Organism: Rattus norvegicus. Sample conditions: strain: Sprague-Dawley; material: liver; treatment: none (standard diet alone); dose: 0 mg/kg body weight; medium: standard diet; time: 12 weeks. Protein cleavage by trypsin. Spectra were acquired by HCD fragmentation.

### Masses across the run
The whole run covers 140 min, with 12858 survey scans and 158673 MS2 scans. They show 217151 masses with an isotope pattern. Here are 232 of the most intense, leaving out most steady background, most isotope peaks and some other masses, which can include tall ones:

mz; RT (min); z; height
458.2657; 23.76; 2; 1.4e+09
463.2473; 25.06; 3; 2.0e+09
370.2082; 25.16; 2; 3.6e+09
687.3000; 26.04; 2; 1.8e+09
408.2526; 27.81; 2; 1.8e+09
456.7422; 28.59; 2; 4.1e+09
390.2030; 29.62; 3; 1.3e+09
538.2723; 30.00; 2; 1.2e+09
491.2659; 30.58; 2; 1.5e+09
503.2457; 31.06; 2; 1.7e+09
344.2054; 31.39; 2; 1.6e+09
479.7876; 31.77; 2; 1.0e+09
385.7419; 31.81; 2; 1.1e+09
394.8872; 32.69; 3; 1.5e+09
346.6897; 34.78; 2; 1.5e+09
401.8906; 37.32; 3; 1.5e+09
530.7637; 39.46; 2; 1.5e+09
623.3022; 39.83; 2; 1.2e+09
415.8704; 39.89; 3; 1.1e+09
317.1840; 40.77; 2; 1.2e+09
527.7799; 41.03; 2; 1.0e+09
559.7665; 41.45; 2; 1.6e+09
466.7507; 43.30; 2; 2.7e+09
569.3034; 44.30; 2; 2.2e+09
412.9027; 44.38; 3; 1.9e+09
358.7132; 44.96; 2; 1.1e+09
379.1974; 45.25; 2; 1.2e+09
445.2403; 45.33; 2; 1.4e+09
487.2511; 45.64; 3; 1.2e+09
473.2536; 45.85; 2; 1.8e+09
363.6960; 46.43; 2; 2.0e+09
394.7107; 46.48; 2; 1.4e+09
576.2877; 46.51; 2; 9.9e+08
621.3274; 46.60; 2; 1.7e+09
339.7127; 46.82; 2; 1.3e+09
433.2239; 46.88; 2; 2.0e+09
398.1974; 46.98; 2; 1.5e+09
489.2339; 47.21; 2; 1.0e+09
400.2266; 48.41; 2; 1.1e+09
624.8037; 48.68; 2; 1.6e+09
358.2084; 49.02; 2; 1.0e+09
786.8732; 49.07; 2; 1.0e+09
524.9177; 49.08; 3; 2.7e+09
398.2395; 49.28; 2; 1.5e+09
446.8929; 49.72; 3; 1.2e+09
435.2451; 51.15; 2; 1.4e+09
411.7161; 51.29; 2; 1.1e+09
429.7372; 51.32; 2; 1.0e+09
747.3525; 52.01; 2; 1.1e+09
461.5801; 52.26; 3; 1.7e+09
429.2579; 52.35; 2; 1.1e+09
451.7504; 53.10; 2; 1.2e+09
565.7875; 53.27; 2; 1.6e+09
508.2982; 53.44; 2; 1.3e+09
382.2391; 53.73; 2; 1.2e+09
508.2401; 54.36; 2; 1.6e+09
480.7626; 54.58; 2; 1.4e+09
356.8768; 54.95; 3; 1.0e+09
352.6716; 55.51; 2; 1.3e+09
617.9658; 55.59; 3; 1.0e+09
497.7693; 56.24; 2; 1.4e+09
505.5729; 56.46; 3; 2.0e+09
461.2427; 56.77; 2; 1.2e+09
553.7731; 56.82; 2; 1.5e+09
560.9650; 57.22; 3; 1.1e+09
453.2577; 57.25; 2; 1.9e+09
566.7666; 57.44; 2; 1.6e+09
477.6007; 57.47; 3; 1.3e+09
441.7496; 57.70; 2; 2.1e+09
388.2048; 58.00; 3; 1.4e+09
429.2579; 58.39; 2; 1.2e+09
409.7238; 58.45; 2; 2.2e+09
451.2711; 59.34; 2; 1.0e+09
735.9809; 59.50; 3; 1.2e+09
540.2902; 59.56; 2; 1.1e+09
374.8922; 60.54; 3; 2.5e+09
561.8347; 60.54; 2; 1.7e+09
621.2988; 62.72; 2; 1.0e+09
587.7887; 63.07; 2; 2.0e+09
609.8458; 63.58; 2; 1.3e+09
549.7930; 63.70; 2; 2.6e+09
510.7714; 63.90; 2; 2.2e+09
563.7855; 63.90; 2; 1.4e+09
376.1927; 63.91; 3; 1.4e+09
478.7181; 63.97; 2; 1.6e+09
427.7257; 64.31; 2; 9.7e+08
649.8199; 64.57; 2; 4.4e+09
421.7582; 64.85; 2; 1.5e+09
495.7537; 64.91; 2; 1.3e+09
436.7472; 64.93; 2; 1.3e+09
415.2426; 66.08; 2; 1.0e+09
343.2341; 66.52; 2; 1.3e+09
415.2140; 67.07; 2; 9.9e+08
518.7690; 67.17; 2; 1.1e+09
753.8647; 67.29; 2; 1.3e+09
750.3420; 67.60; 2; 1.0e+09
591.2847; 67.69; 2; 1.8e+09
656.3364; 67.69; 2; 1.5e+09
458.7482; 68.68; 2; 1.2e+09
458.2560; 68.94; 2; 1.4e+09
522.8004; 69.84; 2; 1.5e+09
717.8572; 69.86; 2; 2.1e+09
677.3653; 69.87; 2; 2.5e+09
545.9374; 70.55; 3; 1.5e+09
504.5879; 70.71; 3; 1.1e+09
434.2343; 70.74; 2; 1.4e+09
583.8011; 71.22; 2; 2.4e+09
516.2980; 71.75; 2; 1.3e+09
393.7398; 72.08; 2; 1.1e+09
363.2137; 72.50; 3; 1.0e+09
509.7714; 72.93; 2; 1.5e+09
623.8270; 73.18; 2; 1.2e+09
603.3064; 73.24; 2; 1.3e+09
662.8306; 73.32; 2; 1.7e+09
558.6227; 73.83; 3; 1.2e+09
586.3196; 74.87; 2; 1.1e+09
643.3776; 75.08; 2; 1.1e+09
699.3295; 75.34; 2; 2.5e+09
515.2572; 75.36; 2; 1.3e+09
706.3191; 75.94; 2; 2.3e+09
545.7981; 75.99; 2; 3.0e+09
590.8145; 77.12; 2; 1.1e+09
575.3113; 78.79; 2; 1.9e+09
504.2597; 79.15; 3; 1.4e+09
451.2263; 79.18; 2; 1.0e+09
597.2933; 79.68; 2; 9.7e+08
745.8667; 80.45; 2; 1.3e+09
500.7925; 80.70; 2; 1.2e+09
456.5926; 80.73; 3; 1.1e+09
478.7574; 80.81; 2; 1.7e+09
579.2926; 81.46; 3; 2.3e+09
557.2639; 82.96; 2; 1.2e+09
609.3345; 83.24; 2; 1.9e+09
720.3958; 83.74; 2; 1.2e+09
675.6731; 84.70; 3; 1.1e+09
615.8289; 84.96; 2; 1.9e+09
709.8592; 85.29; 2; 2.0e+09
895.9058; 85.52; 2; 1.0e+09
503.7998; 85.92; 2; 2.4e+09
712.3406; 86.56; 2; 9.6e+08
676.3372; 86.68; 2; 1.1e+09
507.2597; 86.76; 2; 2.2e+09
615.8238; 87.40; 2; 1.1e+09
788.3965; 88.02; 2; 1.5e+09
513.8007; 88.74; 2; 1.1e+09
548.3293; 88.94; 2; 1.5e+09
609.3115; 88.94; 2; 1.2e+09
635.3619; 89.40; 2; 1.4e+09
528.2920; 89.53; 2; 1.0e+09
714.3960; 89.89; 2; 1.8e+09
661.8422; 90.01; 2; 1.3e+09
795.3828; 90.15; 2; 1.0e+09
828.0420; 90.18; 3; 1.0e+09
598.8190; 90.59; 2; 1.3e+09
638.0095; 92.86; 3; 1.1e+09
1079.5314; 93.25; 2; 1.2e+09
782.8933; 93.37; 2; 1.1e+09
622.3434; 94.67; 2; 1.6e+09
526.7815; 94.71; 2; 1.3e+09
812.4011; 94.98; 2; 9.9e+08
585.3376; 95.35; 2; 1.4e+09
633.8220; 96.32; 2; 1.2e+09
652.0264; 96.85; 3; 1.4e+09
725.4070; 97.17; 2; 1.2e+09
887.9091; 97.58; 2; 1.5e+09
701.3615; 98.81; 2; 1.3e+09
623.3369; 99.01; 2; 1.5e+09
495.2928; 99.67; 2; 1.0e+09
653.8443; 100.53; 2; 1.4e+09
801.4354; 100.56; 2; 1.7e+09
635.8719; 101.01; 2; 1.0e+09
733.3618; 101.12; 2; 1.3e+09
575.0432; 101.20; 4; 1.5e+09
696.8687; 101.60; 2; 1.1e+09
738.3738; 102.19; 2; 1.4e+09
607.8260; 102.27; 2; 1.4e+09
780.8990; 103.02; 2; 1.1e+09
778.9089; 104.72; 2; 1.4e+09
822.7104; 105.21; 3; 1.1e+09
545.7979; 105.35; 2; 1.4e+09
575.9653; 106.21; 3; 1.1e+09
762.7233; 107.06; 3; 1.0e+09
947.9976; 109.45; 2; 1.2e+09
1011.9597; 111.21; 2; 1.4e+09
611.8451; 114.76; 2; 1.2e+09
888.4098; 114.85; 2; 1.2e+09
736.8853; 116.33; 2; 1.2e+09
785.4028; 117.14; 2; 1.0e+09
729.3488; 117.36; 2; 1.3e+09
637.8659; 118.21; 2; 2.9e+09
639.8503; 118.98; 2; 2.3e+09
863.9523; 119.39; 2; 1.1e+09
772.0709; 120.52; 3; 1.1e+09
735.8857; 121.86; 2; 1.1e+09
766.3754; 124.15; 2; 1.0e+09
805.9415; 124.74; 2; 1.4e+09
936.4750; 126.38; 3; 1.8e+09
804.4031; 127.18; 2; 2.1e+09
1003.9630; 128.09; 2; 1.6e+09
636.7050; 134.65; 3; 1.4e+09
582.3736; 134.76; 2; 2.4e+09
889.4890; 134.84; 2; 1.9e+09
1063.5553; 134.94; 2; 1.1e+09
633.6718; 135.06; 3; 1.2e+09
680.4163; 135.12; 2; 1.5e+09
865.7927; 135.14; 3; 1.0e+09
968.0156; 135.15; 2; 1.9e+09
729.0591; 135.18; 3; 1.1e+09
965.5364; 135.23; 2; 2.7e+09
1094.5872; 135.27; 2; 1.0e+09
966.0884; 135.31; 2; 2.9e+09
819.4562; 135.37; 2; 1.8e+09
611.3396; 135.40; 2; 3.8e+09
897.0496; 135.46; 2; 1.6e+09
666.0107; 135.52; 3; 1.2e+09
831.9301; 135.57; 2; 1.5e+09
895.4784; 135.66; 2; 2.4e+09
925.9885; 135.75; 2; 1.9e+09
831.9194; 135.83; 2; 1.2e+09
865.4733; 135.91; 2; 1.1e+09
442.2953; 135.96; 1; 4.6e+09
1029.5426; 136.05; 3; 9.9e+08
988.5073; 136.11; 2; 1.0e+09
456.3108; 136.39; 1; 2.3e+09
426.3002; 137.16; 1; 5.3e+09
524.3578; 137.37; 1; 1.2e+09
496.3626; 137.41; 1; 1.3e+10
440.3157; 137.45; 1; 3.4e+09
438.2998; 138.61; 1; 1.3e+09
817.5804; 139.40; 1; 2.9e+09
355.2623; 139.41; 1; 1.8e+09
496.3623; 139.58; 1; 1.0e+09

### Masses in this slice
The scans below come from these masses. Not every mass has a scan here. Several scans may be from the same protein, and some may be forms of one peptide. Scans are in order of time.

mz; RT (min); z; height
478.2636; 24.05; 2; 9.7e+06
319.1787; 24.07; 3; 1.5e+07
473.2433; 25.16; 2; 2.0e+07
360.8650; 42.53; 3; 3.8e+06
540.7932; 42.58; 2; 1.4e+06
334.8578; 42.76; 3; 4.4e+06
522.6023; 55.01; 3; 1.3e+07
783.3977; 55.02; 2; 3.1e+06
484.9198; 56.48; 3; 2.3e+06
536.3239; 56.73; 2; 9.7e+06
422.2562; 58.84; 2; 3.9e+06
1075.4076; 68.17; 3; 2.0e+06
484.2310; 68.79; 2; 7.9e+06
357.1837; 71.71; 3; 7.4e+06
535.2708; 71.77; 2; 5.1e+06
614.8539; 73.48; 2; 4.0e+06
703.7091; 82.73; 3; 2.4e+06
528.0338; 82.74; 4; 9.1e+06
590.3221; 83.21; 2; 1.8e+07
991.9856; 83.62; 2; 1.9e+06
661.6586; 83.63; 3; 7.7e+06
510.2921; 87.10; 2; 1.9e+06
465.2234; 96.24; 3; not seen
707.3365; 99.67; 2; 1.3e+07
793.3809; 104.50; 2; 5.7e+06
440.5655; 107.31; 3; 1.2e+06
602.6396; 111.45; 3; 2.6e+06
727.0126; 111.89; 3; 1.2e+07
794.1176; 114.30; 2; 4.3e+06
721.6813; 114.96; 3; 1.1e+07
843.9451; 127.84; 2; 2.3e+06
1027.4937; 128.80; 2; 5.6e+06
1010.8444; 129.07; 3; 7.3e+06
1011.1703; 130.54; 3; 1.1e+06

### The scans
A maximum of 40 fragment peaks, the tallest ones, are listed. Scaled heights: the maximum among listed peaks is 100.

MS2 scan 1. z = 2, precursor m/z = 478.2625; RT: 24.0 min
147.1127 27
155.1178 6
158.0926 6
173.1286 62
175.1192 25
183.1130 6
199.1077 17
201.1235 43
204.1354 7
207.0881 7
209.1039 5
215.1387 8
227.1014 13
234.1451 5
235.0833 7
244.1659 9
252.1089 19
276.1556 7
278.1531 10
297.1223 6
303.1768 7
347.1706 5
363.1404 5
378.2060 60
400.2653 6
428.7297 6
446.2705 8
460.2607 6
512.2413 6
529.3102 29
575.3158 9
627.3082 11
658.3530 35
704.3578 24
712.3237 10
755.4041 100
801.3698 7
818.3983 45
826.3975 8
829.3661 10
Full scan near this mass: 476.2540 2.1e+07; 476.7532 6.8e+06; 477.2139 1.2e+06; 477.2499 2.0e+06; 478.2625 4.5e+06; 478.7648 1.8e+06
Ranked matches:
  VTPEERPK (confidence 0.99)
From: Glucose-6-phosphate 1-dehydrogenase (G6pdx, P05370)
Fragment ions:
147.1127	y1
244.1659	y2
400.2653	y3
529.3102	y4
658.3530	y5
755.4041	y6
378.2060	y6^2+
428.7297	y7^2+
201.1235	b2
183.1130	b2-H2O
173.1286	a2
199.1077	internal TP
227.1014	internal PE

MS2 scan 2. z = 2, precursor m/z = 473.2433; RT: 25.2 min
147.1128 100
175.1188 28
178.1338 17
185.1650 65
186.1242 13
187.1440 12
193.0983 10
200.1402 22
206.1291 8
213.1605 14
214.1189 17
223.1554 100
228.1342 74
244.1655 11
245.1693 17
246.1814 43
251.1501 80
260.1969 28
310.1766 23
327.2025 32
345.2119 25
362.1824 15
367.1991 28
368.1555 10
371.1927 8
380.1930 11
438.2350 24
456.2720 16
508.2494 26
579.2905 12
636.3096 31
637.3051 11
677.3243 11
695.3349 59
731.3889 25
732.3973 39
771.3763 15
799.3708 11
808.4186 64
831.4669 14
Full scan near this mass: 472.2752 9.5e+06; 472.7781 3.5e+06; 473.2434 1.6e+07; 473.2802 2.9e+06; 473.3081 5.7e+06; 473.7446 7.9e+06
Ranked matches:
  HLEQAGYK (confidence 0.99)
From: Phosphomannomutase (Pmm2, B5DF46)
Fragment ions:
147.1128	y1
310.1766	y2
367.1991	y3
438.2350	y4
695.3349	y6
808.4186	y7
251.1501	b2
380.1930	b3
508.2494	b4
579.2905	b5
636.3096	b6
799.3708	b7
677.3243	y6-H2O
362.1824	b3-H2O
223.1554	a2
771.3763	a7
371.1927	internal LEQ

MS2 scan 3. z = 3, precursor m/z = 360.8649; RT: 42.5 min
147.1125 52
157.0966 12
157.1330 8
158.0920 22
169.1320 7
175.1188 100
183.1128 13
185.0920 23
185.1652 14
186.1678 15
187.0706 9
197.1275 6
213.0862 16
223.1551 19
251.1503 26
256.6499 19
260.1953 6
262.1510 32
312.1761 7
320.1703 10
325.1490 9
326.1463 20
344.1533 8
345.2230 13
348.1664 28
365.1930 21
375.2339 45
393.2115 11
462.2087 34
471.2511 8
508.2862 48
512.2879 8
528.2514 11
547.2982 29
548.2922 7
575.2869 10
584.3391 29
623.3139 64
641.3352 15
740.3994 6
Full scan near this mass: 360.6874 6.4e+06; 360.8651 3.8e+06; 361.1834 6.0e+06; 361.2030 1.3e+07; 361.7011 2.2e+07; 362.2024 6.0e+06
Ranked matches:
  GVSPVISEHR (confidence 0.99)
From: Ataxin 2 (Atxn2, A0A8I5ZRB2)
Fragment ions:
175.1188	y1
312.1761	y2
528.2514	y4
641.3352	y5
740.3994	y6
157.0966	b2
158.0920	y1-NH3

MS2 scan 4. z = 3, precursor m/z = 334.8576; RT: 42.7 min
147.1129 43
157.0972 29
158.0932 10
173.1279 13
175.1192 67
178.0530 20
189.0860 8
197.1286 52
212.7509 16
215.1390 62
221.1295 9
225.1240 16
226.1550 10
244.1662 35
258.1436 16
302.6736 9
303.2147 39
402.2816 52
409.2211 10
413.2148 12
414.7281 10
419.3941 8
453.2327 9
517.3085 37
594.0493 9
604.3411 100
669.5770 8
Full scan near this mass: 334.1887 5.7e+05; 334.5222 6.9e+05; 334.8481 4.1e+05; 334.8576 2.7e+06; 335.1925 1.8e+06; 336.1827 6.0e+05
Ranked matches:
  GVELSDVKR (confidence 0.99)
From: Complement component C9 (C9, Q62930)
Fragment ions:
175.1192	y1
303.2147	y2
402.2816	y3
517.3085	y4
604.3411	y5
302.6736	y5^2+
157.0972	b2
414.7281	b8^2+
158.0932	y1-NH3
258.1436	a3

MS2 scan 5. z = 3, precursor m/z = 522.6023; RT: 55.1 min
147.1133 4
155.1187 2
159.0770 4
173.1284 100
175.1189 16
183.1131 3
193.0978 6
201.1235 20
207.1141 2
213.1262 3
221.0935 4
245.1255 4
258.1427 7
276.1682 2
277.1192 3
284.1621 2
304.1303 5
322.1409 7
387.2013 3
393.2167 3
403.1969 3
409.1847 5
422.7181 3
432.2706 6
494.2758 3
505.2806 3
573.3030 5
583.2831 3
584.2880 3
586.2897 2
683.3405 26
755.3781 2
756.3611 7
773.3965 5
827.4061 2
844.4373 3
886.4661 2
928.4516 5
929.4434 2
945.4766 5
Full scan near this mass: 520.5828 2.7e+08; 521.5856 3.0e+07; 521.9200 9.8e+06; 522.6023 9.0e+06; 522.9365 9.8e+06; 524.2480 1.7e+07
Ranked matches:
  TVGYTVTAPEDTRR (confidence 0.99)
From: Phosphomannomutase (Pmm2, B5DF46)
Fragment ions:
175.1189	y1
432.2706	y3
773.3965	y6
387.2013	y6^2+
844.4373	y7
422.7181	y7^2+
945.4766	y8
573.3030	y10^2+
683.3405	y12^2+
201.1235	b2
258.1427	b3
755.3781	y6-H2O
756.3611	y6-NH3
827.4061	y7-NH3
928.4516	y8-NH3
183.1131	b2-H2O
403.1969	b4-H2O
173.1284	a2
193.0978	internal GY-CO
221.0935	internal GY
304.1303	internal GYT-H2O
322.1409	internal GYT

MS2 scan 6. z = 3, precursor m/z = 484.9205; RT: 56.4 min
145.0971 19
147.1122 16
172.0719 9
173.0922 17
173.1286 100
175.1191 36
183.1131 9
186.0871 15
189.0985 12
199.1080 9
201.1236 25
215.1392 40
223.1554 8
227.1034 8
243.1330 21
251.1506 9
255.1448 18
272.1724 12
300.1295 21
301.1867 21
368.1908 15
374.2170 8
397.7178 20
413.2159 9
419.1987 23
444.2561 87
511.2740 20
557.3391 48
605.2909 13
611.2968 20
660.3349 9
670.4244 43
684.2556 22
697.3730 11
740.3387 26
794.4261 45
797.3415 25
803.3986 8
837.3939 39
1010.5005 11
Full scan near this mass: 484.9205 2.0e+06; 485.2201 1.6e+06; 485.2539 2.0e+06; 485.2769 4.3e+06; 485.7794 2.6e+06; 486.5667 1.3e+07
Ranked matches:
  SILETDPSVHQAR (confidence 0.99)
From: Tetratricopeptide repeat domain 1 (Ttc1, A0ABK0LFF9)
Fragment ions:
175.1191	y1
374.2170	y3
511.2740	y4
697.3730	y6
794.4261	y7
397.7178	y7^2+
1010.5005	y9
201.1236	b2
183.1131	b2-H2O
173.1286	a2
Likely also present: GGGQIIPTAR/2 at m/z 485.28, with b3 172.0719, b4 300.1295, b5 413.2159, y4 444.2561, y5 557.3391, y6 670.4244

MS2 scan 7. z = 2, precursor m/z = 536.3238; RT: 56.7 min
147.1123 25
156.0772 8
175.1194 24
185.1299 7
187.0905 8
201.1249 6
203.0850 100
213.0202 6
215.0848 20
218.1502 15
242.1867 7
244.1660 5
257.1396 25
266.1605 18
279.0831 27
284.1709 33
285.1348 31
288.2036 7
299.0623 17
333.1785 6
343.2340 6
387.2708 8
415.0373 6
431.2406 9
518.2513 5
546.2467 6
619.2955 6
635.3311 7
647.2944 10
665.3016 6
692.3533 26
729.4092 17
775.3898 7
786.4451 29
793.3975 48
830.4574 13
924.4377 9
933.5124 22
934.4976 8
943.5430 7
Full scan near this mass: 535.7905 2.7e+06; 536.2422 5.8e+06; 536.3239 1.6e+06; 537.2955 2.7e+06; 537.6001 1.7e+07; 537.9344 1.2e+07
Ranked matches:
  KLTPSLVDAK (confidence 0.99)
From: Glycine N-acyltransferase-like protein Keg1 (Keg1, Q9Z2Y0)
Fragment ions:
147.1123	y1
218.1502	y2
333.1785	y3
729.4092	y7
830.4574	y8
943.5430	y9
242.1867	b2
343.2340	b3
201.1249	y2-NH3
Likely also present: M(ox)MTGGFFHK/2 at m/z 536.24, with b2 279.0831, y2 284.1709, y3 431.2406, y5 635.3311, y6 692.3533, y7 793.3975, y8 924.4377

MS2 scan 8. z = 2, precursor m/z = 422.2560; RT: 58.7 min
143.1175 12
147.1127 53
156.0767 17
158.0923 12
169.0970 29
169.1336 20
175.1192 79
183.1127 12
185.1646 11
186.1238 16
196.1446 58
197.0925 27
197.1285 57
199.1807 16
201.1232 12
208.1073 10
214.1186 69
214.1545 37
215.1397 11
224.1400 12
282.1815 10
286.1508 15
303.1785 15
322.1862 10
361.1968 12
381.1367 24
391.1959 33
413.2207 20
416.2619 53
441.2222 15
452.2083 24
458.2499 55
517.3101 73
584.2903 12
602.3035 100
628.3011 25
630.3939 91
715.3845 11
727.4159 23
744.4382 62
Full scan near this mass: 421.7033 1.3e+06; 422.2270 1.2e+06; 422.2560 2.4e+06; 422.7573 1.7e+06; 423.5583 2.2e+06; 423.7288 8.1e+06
Ranked matches:
  VNLTIQR (confidence 0.99)
From: Glycine N-acyltransferase-like protein Keg1 (Keg1, Q9Z2Y0)
Fragment ions:
175.1192	y1
303.1785	y2
416.2619	y3
517.3101	y4
630.3939	y5
744.4382	y6
214.1186	b2
158.0923	y1-NH3
286.1508	y2-NH3
727.4159	y6-NH3
197.0925	b2-NH3
186.1238	a2
197.1285	internal LT-H2O
215.1397	internal LT

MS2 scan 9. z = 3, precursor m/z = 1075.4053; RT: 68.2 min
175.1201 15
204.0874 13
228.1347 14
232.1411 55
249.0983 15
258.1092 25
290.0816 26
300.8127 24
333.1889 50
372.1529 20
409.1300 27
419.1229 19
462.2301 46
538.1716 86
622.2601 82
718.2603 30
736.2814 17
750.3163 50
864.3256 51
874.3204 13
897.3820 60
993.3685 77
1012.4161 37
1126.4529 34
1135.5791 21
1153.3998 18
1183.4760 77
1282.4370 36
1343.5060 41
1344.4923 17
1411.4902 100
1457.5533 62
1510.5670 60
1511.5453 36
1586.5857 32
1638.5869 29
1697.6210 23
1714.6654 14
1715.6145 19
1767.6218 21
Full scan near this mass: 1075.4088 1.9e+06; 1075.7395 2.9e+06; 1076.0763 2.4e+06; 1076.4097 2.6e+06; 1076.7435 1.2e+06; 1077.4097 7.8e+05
Ranked matches:
  (pyro)-QHC(cam)EPTQEC(cam)EEVQENC(cam)GNDFQC(cam)ETGR (confidence 0.99)
From: Complement component C9 (C9, Q62930)
Fragment ions:
175.1201	y1
232.1411	y2
333.1889	y3
462.2301	y4
622.2601	y5
750.3163	y6
897.3820	y7
1012.4161	y8
1126.4529	y9
1183.4760	y10
1343.5060	y11
1457.5533	y12
1586.5857	y13
1714.6654	y14
249.0983	b2
409.1300	b3
538.1716	b4
736.2814	b6
864.3256	b7
993.3685	b8
1153.3998	b9
1282.4370	b10
1411.4902	b11
1510.5670	b12
1638.5869	b13
1697.6210	y14-NH3
718.2603	b6-H2O
228.1347	internal VQ
258.1092	internal QE
290.0816	internal C(cam)E
372.1529	internal QEN
419.1229	internal EC(cam)E

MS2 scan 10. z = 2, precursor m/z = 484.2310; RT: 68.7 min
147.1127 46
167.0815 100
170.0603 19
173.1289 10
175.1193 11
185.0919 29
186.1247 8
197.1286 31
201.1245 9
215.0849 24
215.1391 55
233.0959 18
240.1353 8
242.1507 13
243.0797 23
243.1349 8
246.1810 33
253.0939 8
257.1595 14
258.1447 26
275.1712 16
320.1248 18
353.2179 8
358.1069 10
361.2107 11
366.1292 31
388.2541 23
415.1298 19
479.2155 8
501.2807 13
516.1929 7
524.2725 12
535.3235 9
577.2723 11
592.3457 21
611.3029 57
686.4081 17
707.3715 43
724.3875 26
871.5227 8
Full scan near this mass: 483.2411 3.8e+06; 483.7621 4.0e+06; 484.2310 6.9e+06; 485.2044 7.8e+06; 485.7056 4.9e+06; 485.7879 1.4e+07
Ranked matches:
  EMDGFLQK (confidence 0.99)
From: Phosphomannomutase (Pmm2, B5DF46)
Fragment ions:
147.1127	y1
275.1712	y2
388.2541	y3
535.3235	y4
592.3457	y5
707.3715	y6
257.1595	y2-H2O
258.1447	y2-NH3
243.0797	b2-H2O
358.1069	b3-H2O
415.1298	b4-H2O
233.0959	a2
320.1248	internal DGF
Likely also present: EIISYDVK/2 at m/z 483.76, with b2 243.1349, y2 246.1810, y3 361.2107, y4 524.2725, y5 611.3029, y6 724.3875

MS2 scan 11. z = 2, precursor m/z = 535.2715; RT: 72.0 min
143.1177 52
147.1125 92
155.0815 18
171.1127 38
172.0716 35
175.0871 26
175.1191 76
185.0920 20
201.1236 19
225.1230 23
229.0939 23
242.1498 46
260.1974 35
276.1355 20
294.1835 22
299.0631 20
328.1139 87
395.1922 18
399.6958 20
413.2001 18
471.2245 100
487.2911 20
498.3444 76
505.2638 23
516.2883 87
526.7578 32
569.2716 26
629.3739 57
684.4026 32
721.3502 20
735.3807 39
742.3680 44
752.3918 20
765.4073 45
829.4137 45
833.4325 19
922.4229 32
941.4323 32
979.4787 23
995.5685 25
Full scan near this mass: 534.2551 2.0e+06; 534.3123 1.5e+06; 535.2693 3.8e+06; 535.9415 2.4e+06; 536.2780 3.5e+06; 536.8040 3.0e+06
Ranked matches:
  NGGVYEGVFK (confidence 0.98)
From: Ataxin 2 (Atxn2, A0A8I5ZRB2)
Fragment ions:
147.1125	y1
294.1835	y2
742.3680	y6
172.0716	b2
229.0939	b3
526.7578	p-NH3^2+

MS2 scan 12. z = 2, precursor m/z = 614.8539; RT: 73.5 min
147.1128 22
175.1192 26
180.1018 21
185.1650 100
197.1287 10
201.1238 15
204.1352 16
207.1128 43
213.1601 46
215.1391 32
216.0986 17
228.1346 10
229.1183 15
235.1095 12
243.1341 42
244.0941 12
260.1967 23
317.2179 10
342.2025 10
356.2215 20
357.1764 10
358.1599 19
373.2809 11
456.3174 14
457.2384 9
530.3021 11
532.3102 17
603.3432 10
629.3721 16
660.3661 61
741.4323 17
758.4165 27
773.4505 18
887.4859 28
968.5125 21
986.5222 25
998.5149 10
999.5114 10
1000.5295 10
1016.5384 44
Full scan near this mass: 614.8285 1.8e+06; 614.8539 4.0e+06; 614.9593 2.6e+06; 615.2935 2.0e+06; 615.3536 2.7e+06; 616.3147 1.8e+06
Ranked matches:
  VIENLGATNLGK (confidence 0.90)
From: Glycine N-acyltransferase-like protein Keg1 (Keg1, Q9Z2Y0)
Fragment ions:
147.1128	y1
204.1352	y2
317.2179	y3
532.3102	y5
603.3432	y6
660.3661	y7
773.4505	y8
887.4859	y9
1016.5384	y10
213.1601	b2
342.2025	b3
998.5149	y10-H2O
999.5114	y10-NH3
185.1650	a2
216.0986	internal TN
228.1346	internal NL
244.0941	internal EN
357.1764	internal IEN
Likely also present: LEDLEVVQQR/2 at m/z 614.83, with y1 175.1192, b2 243.1341, b3 358.1599, y4 530.3021, y5 629.3721, y6 758.4165, y8 986.5222

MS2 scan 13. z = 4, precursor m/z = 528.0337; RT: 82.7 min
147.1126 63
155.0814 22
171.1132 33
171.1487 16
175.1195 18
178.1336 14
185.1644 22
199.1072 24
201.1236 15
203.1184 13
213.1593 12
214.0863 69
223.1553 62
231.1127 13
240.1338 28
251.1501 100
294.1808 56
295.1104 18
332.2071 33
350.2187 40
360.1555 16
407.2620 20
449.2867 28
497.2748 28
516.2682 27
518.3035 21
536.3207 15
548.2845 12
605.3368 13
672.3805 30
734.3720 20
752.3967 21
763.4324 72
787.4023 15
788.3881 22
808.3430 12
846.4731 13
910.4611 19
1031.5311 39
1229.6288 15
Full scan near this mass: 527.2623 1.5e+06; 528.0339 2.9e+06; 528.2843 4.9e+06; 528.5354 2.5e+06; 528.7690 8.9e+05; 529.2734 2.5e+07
Ranked matches:
  HLVVSSEKPTPFDHQLFK (confidence 0.99)
From: Glycine N-acyltransferase-like protein Keg1 (Keg1, Q9Z2Y0)
Fragment ions:
147.1126	y1
294.1808	y2
407.2620	y3
672.3805	y5
787.4023	y6
1031.5311	y8
516.2682	y8^2+
1229.6288	y10
251.1501	b2
350.2187	b3
449.2867	b4
536.3207	b5
752.3967	b7
332.2071	b3-H2O
518.3035	b5-H2O
605.3368	b6-H2O
223.1553	a2
171.1132	internal PT-CO
185.1644	internal LV-CO
199.1072	internal PT
213.1593	internal LV
360.1555	internal PFD

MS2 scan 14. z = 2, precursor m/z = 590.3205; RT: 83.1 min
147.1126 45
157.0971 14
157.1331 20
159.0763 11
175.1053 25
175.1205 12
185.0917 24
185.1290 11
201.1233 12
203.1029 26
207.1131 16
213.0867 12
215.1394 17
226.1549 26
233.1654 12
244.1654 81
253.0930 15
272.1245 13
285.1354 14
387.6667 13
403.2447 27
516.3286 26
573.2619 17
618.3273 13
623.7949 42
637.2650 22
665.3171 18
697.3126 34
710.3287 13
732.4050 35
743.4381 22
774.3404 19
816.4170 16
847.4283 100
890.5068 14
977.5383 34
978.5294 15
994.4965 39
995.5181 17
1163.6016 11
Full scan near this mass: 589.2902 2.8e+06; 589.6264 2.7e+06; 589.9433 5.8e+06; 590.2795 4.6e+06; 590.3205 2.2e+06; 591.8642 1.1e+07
Ranked matches:
  TTSFNANLALK (confidence 0.90)
From: Complement component C9 (C9, Q62930)
Fragment ions:
147.1126	y1
743.4381	y7
890.5068	y8
977.5383	y9
203.1029	b2
185.0917	b2-H2O
272.1245	b3-H2O
175.1053	a2
Likely also present: RVFITDDFHDM(ox)MPK/3 at m/z 589.94, with y2 244.1654, b3 403.2447, b4 516.3286, y5 637.2650, b6 732.4050, b7 847.4283, b8 994.4965

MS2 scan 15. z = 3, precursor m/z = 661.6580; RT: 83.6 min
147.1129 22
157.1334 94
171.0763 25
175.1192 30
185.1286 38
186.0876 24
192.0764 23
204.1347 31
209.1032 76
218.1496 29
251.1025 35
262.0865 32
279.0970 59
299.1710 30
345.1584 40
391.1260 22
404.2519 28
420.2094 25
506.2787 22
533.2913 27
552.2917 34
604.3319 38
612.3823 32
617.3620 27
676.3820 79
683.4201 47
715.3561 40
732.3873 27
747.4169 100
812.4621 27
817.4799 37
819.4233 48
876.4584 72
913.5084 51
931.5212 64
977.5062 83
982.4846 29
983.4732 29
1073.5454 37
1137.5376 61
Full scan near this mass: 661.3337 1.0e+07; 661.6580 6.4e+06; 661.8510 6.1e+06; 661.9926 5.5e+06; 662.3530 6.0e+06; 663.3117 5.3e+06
Ranked matches:
  AHPVFYQGTYSQALSDAK (confidence 0.99)
From: FAS-associated factor 2 (rCG_24095, A6KAX8)
Fragment ions:
147.1129	y1
218.1496	y2
420.2094	y4
533.2913	y5
604.3319	y6
732.3873	y7
819.4233	y8
982.4846	y9
209.1032	b2
552.2917	b5
715.3561	b6
983.4732	b9-H2O
Likely also present: YDINTVNVTVGK/2 at m/z 661.85, with y2 204.1347, b2 279.0970, y4 404.2519, y6 617.3620, y8 817.4799, y9 931.5212

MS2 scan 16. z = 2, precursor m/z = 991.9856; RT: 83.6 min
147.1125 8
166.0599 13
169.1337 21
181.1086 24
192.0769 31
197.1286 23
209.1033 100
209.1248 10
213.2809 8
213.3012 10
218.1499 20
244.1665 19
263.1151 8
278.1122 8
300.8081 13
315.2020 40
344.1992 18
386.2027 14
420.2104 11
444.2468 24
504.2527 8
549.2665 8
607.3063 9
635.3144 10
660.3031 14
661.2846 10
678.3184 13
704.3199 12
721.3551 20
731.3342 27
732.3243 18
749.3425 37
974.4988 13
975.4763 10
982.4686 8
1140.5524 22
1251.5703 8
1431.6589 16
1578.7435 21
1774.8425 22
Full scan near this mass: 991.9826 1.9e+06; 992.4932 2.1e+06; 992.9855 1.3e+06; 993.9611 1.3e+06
Same neutral mass as scan 15, at another charge and at about the same time. Shared peaks include scan 15's b2, y1, y2, y4 and y9.
Ranked matches:
  AHPVFYQGTYSQALSDAK (confidence 0.99)
From: FAS-associated factor 2 (rCG_24095, A6KAX8)
Fragment ions:
147.1125	y1
218.1499	y2
420.2104	y4
982.4686	y9
1140.5524	y11
1431.6589	y13
1578.7435	y14
1774.8425	y16
209.1033	b2
1251.5703	b11
181.1086	a2
344.1992	internal PVF
635.3144	internal PVFYQ

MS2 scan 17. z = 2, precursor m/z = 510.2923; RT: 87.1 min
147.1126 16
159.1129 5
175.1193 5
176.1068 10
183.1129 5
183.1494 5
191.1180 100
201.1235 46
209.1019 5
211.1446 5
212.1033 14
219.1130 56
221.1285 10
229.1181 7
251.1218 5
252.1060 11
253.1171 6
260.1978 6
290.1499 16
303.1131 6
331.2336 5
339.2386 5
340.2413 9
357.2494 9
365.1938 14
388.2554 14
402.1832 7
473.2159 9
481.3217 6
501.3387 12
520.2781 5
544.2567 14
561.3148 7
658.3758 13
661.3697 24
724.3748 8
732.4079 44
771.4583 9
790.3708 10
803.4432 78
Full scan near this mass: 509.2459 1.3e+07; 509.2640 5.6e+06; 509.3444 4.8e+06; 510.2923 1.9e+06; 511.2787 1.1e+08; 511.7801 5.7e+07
Ranked matches:
  FTITEAPIK (confidence 0.90)
From: Complement component C9 (C9, Q62930)
Fragment ions:
147.1126	y1
260.1978	y2
357.2494	y3
658.3758	y6
771.4583	y7
339.2386	y3-H2O
221.1285	a2

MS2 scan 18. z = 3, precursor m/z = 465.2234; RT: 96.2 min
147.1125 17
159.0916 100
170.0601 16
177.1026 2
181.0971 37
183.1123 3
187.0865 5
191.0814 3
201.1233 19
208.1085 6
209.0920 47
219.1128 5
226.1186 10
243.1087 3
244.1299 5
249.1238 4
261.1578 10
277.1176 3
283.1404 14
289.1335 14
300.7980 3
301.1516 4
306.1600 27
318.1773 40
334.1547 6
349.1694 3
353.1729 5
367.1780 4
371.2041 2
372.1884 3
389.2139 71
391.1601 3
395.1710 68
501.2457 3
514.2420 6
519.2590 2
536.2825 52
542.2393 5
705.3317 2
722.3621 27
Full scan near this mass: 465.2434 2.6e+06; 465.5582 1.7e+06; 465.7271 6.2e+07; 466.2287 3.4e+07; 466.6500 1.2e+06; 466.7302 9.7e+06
Ranked matches: unknown

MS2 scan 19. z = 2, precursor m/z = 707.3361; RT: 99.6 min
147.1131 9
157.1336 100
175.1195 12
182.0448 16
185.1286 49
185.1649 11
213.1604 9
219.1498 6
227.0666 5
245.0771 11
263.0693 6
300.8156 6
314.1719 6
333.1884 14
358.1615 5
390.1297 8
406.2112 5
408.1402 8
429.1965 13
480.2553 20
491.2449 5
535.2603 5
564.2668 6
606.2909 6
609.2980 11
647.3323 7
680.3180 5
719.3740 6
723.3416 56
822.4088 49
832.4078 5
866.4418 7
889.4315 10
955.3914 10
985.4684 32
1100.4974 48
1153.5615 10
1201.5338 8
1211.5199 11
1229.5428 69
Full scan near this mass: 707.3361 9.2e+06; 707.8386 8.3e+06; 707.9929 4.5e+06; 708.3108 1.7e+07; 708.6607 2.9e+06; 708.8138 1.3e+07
Ranked matches:
  AIEDYVNEFSAR (confidence 0.99)
From: Complement component C9 (C9, Q62930)
Fragment ions:
175.1195	y1
333.1884	y3
480.2553	y4
609.2980	y5
723.3416	y6
822.4088	y7
985.4684	y8
1100.4974	y9
1229.5428	y10
185.1286	b2
314.1719	b3
429.1965	b4
1211.5199	y10-H2O
157.1336	a2
227.0666	internal ED-H2O
245.0771	internal ED
358.1615	internal IED
390.1297	internal EDY-H2O
408.1402	internal EDY
Likely also present: DM(ox)TDAFLAEMQK/2 at m/z 708.31, with y1 147.1131, b2 263.0693, y3 406.2112, y5 606.2909, y6 719.3740, y7 866.4418, y10 1153.5615

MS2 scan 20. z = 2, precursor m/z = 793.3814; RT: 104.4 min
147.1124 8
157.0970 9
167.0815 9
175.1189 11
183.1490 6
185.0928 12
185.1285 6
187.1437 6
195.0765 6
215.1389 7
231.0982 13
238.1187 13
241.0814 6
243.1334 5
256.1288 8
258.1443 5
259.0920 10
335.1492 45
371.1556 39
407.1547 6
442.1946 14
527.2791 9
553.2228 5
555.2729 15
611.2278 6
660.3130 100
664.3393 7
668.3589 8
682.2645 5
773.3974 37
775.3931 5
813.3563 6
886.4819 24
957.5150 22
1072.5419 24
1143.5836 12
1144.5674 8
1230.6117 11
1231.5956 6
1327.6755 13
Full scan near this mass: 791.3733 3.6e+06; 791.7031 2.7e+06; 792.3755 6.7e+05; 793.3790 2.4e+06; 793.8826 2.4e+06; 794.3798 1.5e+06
Ranked matches:
  EEPSADALLPIDC(cam)R (confidence 0.99)
From: Complement component C9 (C9, Q62930)
Fragment ions:
175.1189	y1
335.1492	y2
660.3130	y5
773.3974	y6
886.4819	y7
957.5150	y8
1072.5419	y9
1143.5836	y10
1230.6117	y11
1327.6755	y12
664.3393	y12^2+
259.0920	b2
813.3563	b8
241.0814	b2-H2O
611.2278	b6-H2O
682.2645	b7-H2O
231.0982	a2
157.0970	internal PS-CO
167.0815	internal PS-H2O
185.0928	internal PS
185.1285	internal AL
238.1187	internal PSA-H2O
256.1288	internal PSA
371.1556	internal PSAD
442.1946	internal PSADA
555.2729	internal PSADAL

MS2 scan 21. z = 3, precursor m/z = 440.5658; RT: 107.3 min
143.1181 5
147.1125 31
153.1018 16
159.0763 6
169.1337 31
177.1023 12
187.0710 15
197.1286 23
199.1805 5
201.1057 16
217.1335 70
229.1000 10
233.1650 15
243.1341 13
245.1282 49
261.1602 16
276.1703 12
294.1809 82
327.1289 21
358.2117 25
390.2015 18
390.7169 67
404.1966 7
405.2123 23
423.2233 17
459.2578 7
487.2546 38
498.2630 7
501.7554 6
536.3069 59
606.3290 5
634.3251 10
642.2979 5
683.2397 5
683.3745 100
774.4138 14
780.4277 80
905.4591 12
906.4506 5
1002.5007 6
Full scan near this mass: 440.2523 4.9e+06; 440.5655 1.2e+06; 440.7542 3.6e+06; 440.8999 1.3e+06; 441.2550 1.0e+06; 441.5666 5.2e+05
Ranked matches:
  LGFPMYLHVDK (confidence 0.90)
From: Glycine N-acyltransferase-like protein Keg1 (Keg1, Q9Z2Y0)
Fragment ions:
147.1125	y1
498.2630	y4
774.4138	y6
905.4591	y7
1002.5007	y8
501.7554	y8^2+
153.1018	b2-H2O
143.1181	a2

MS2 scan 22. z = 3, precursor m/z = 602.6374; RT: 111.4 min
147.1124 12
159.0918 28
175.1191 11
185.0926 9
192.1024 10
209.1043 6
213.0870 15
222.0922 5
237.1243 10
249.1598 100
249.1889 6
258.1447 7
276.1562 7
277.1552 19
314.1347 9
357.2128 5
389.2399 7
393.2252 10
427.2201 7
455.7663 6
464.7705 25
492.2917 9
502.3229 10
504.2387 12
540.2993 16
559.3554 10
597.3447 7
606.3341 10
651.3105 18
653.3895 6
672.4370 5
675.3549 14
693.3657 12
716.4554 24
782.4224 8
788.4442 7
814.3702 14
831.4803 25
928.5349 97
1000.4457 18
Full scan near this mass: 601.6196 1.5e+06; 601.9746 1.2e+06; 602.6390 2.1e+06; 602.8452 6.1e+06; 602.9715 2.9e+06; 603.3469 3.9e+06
Ranked matches:
  HAALVNSIWYFGGNEK (confidence 0.99)
From: Glycine N-acyltransferase-like protein Keg1 (Keg1, Q9Z2Y0)
Fragment ions:
147.1124	y1
276.1562	y2
504.2387	y5
651.3105	y6
814.3702	y7
1000.4457	y8
209.1043	b2
393.2252	b4
492.2917	b5
606.3341	b6
693.3657	b7
258.1447	y2-H2O
675.3549	b7-H2O
788.4442	b8-H2O
159.0918	imm(W)
Likely also present: YLPDTLLLEK/2 at m/z 602.85, with b2 277.1552, y3 389.2399, y4 502.3229, y6 716.4554, y7 831.4803, y8 928.5349

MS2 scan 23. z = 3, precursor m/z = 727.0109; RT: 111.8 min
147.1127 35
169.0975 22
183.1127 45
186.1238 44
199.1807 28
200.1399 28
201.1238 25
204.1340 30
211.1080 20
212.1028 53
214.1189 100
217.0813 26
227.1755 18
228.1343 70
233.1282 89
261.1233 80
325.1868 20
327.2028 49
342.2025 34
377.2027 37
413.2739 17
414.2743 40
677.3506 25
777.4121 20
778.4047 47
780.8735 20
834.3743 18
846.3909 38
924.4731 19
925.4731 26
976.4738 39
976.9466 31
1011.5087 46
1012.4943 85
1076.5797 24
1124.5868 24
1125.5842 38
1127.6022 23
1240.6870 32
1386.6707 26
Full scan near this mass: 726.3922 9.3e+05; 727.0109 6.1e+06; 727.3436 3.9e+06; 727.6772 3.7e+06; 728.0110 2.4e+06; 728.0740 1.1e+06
Ranked matches:
  INPYMSSPC(cam)HIEM(ox)ILTEK (confidence 0.90)
From: Large ribosomal subunit protein uL22 (Rpl17, P24049)
Fragment ions:
147.1127	y1
377.2027	y3
1386.6707	y11
780.8735	y13^2+
846.3909	y14^2+
228.1343	b2
325.1868	b3
211.1080	b2-NH3
200.1399	a2

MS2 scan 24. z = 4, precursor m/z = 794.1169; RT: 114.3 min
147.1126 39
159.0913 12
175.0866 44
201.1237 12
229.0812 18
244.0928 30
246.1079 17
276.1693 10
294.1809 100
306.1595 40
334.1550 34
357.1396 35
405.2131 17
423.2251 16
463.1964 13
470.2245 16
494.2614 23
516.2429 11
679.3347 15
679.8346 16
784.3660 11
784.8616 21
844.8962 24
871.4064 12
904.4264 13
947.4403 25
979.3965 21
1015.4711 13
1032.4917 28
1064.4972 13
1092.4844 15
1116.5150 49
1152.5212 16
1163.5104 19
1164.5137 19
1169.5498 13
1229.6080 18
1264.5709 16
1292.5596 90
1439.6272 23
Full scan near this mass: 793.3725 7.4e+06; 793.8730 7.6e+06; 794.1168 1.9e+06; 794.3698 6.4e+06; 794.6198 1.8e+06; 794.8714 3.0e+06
Ranked matches:
  FWEVISDEH(cam)GIDPTGTYHGDSDLQLER (confidence 0.30)
  something unlisted (confidence 0.70)
From: Tubulin beta-4B chain (Tubb4b, Q6P9T8), if the peptide is right
Fragment ions:
1032.4917	y9
1169.5498	y10
844.8962	y15^2+
871.4064	y23^3+
904.4264	y24^3+
947.4403	y25^3+
334.1550	b2
463.1964	b3
1015.4711	y9-NH3
1152.5212	y10-NH3
306.1595	a2
159.0913	imm(W)

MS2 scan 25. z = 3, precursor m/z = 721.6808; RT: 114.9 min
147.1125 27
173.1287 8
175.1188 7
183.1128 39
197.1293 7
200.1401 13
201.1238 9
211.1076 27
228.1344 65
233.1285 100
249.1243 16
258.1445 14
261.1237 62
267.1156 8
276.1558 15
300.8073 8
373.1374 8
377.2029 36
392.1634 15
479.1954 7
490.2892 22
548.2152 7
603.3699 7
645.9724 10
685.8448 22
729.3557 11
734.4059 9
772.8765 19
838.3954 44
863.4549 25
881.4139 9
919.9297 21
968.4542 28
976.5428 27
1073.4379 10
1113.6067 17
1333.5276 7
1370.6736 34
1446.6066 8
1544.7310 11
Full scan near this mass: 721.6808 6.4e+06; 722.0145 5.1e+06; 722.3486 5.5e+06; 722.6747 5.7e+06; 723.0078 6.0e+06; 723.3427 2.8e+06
Compared with scan 23, the neutral mass is about 15.99 Da lighter. Shared peaks include scan 23's b2, y1 and y3. Moved by the same mass, divided by the ion's charge: that scan's y11 to 1370.6736, y13^2+ to 772.8765, y14^2+ to 838.3954.
Ranked matches:
  INPYMSSPC(cam)HIEMILTEK (confidence 0.99)
From: Large ribosomal subunit protein uL22 (Rpl17, P24049)
Fragment ions:
147.1125	y1
276.1558	y2
377.2029	y3
490.2892	y4
603.3699	y5
734.4059	y6
863.4549	y7
976.5428	y8
1113.6067	y9
1370.6736	y11
685.8448	y11^2+
729.3557	y12^2+
1544.7310	y13
772.8765	y13^2+
838.3954	y14^2+
919.9297	y15^2+
968.4542	y16^2+
645.9724	y16^3+
228.1344	b2
258.1445	y2-H2O
211.1076	b2-NH3
200.1401	a2
233.1285	internal PY-CO
261.1237	internal PY
392.1634	internal PYM
479.1954	internal PYMS

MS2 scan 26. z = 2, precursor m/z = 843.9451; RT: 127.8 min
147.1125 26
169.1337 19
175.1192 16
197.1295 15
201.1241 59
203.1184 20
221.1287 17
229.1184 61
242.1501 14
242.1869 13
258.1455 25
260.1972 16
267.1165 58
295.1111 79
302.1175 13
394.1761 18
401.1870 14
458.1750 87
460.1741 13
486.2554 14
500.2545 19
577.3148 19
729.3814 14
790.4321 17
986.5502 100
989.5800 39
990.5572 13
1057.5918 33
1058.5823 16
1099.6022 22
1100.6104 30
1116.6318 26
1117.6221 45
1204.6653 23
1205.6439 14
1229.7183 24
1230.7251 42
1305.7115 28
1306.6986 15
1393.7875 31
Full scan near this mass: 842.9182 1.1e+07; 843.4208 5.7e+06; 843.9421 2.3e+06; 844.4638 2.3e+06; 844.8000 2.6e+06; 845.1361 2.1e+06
Ranked matches:
  M(ox)FYIQSSEALQILK (confidence 0.90)
From: Glycine N-acyltransferase-like protein Keg1 (Keg1, Q9Z2Y0)
Fragment ions:
147.1125	y1
260.1972	y2
1116.6318	y10
1229.7183	y11
295.1111	b2
458.1750	b3
242.1869	y2-H2O
1099.6022	y10-NH3
394.1761	b3-CH4SO
267.1165	a2
1100.6104	y10-NH3 13C
Likely also present: VETGVLKPGM(ox)VVTFAPVNVTTEVK/3 at m/z 844.47, with b2 229.1184, b5 486.2554, y7 790.4321, y9 986.5502, y10 1057.5918, y11 1204.6653, y12 1305.7115

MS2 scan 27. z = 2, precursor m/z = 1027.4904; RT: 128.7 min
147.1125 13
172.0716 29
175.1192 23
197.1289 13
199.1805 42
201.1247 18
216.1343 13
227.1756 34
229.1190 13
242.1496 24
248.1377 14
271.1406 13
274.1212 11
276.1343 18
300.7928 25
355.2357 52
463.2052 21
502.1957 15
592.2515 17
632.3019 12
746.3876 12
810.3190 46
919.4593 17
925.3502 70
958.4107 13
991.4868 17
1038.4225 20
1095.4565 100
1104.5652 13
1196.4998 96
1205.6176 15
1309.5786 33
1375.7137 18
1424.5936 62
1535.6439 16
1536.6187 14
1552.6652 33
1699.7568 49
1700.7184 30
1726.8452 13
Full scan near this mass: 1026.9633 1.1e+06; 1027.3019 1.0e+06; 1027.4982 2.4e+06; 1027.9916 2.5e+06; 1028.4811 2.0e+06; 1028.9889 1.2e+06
Ranked matches:
  LLQFQDLTGIDSMEQC(cam)R (confidence 0.99)
From: FAS-associated factor 2 (rCG_24095, A6KAX8)
Fragment ions:
175.1192	y1
463.2052	y3
592.2515	y4
810.3190	y6
925.3502	y7
1038.4225	y8
1095.4565	y9
1196.4998	y10
1309.5786	y11
1424.5936	y12
1552.6652	y13
1699.7568	y14
227.1756	b2
355.2357	b3
1535.6439	y13-NH3
199.1805	a2
201.1247	internal DL-CO
229.1190	internal DL
242.1496	internal LQ
248.1377	internal QF-CO
276.1343	internal QF

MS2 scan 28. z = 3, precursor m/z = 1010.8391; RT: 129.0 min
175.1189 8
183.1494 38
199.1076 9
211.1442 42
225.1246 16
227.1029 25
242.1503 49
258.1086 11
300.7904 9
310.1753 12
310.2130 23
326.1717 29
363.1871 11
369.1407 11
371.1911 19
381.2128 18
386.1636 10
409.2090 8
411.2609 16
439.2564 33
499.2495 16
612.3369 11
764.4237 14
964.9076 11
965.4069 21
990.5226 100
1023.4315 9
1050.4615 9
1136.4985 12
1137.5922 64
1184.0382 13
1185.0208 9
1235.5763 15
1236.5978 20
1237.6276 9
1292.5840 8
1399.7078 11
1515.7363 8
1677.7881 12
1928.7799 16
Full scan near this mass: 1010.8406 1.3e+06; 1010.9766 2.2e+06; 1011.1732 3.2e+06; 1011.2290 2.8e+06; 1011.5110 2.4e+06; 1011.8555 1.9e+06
Ranked matches:
  LQEQLGNDVVEKYDYVFPENGLVAYK (confidence 0.90)
From: Phosphomannomutase (Pmm2, B5DF46)
Fragment ions:
310.1753	y2
381.2128	y3
764.4237	y7
990.5226	y9
1137.5922	y10
1399.7078	y12
242.1503	b2
371.1911	b3
499.2495	b4
612.3369	b5
225.1246	b2-NH3
199.1076	internal PE-CO
227.1029	internal PE
258.1086	internal QE
386.1636	internal QEQ

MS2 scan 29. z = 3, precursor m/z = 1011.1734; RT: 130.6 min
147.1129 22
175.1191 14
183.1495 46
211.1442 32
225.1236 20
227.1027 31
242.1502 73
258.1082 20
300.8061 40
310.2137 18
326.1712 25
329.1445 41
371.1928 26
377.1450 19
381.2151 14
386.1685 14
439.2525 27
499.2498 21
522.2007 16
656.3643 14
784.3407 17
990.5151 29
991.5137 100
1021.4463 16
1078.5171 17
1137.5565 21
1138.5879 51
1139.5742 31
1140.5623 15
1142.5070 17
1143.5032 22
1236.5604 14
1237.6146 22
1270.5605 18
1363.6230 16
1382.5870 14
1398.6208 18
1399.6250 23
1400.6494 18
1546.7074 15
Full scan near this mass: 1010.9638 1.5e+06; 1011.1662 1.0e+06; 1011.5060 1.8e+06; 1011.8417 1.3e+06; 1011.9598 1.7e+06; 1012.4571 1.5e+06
Relative to scan 28, this peptide measures about 1.00 Da heavier. Shared peaks include scan 28's b2, b3, b4 and y3. Moved by the same mass: scan 28's y9 to 991.5137, y10 to 1138.5879.
Ranked matches:
  LQEQLGNDVVEKYDYVFPEN(deam)GLVAYK (confidence 0.80)
  something unlisted (confidence 0.20)
From: Phosphomannomutase (Pmm2, B5DF46), if the peptide is right
Fragment ions:
147.1129	y1
381.2151	y3
991.5137	y9
1138.5879	y10
242.1502	b2
371.1928	b3
499.2498	b4
225.1236	b2-NH3
329.1445	internal NDV
386.1685	internal QEQ

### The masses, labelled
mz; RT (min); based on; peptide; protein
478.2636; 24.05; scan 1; VTPEERPK; G6pdx
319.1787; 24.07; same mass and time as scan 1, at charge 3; VTPEERPK; G6pdx
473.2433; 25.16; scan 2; HLEQAGYK; Pmm2
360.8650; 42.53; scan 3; GVSPVISEHR; Atxn2
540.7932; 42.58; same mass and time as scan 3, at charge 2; GVSPVISEHR; Atxn2
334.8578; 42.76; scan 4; GVELSDVKR; C9
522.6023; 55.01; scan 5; TVGYTVTAPEDTRR; Pmm2
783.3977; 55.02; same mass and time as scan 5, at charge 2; TVGYTVTAPEDTRR; Pmm2
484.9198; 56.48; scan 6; SILETDPSVHQAR; Ttc1
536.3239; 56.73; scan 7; KLTPSLVDAK; Keg1
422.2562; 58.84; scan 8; VNLTIQR; Keg1
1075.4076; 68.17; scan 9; (pyro)-QHC(cam)EPTQEC(cam)EEVQENC(cam)GNDFQC(cam)ETGR; C9
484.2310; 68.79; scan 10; EMDGFLQK; Pmm2
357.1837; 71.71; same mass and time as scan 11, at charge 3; NGGVYEGVFK; Atxn2
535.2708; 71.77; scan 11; NGGVYEGVFK; Atxn2
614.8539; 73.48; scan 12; VIENLGATNLGK; Keg1
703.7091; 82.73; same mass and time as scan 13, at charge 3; HLVVSSEKPTPFDHQLFK; Keg1
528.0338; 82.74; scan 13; HLVVSSEKPTPFDHQLFK; Keg1
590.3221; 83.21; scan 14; TTSFNANLALK; C9
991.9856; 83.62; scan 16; AHPVFYQGTYSQALSDAK; FAS-associated factor 2 (A6KAX8)
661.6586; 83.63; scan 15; AHPVFYQGTYSQALSDAK; FAS-associated factor 2 (A6KAX8)
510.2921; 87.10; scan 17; FTITEAPIK; C9
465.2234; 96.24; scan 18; not assigned; -
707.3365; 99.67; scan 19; AIEDYVNEFSAR; C9
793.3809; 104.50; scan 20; EEPSADALLPIDC(cam)R; C9
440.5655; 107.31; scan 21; LGFPMYLHVDK; Keg1
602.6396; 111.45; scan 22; HAALVNSIWYFGGNEK; Keg1
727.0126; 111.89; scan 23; INPYMSSPC(cam)HIEM(ox)ILTEK; Rpl17
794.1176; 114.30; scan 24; FWEVISDEH(cam)GIDPTGTYHGDSDLQLER (only a guess); Tubb4b, if the peptide is right
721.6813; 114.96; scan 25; INPYMSSPC(cam)HIEMILTEK; Rpl17
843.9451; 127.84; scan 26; M(ox)FYIQSSEALQILK; Keg1
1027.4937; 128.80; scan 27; LLQFQDLTGIDSMEQC(cam)R; FAS-associated factor 2 (A6KAX8)
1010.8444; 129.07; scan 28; LQEQLGNDVVEKYDYVFPENGLVAYK; Pmm2
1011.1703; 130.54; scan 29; LQEQLGNDVVEKYDYVFPEN(deam)GLVAYK (uncertain); Pmm2, if the peptide is right

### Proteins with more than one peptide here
- Scans 2, 5, 10 and 28: 4 peptides of Phosphomannomutase (Pmm2, B5DF46). These scans cover residues 23-30, 48-73, 191-198 and 222-235 of its 242 residues. Scan 29 may belong here too.
- Scans 3 and 11: 2 peptides of Ataxin 2 (Atxn2, A0A8I5ZRB2). These scans cover residues 387-396 and 883-892 of its 1417 residues.
- Scans 4, 9, 14, 17, 19 and 20: 6 peptides of Complement component C9 (C9, Q62930). These scans cover residues 29-42, 84-109, 230-249, 373-381 and 506-517 of its 554 residues.
- Scans 7, 8, 12, 13, 21, 22 and 26: 7 peptides of Glycine N-acyltransferase-like protein Keg1 (Keg1, Q9Z2Y0). These scans cover residues 1-14, 113-124, 141-168, 176-191 and 256-273 of its 295 residues.
- Scans 15, 16 and 27: 2 peptides of FAS-associated factor 2 (rCG_24095, A6KAX8). These scans cover residues 17-33 and 131-148 of its 426 residues.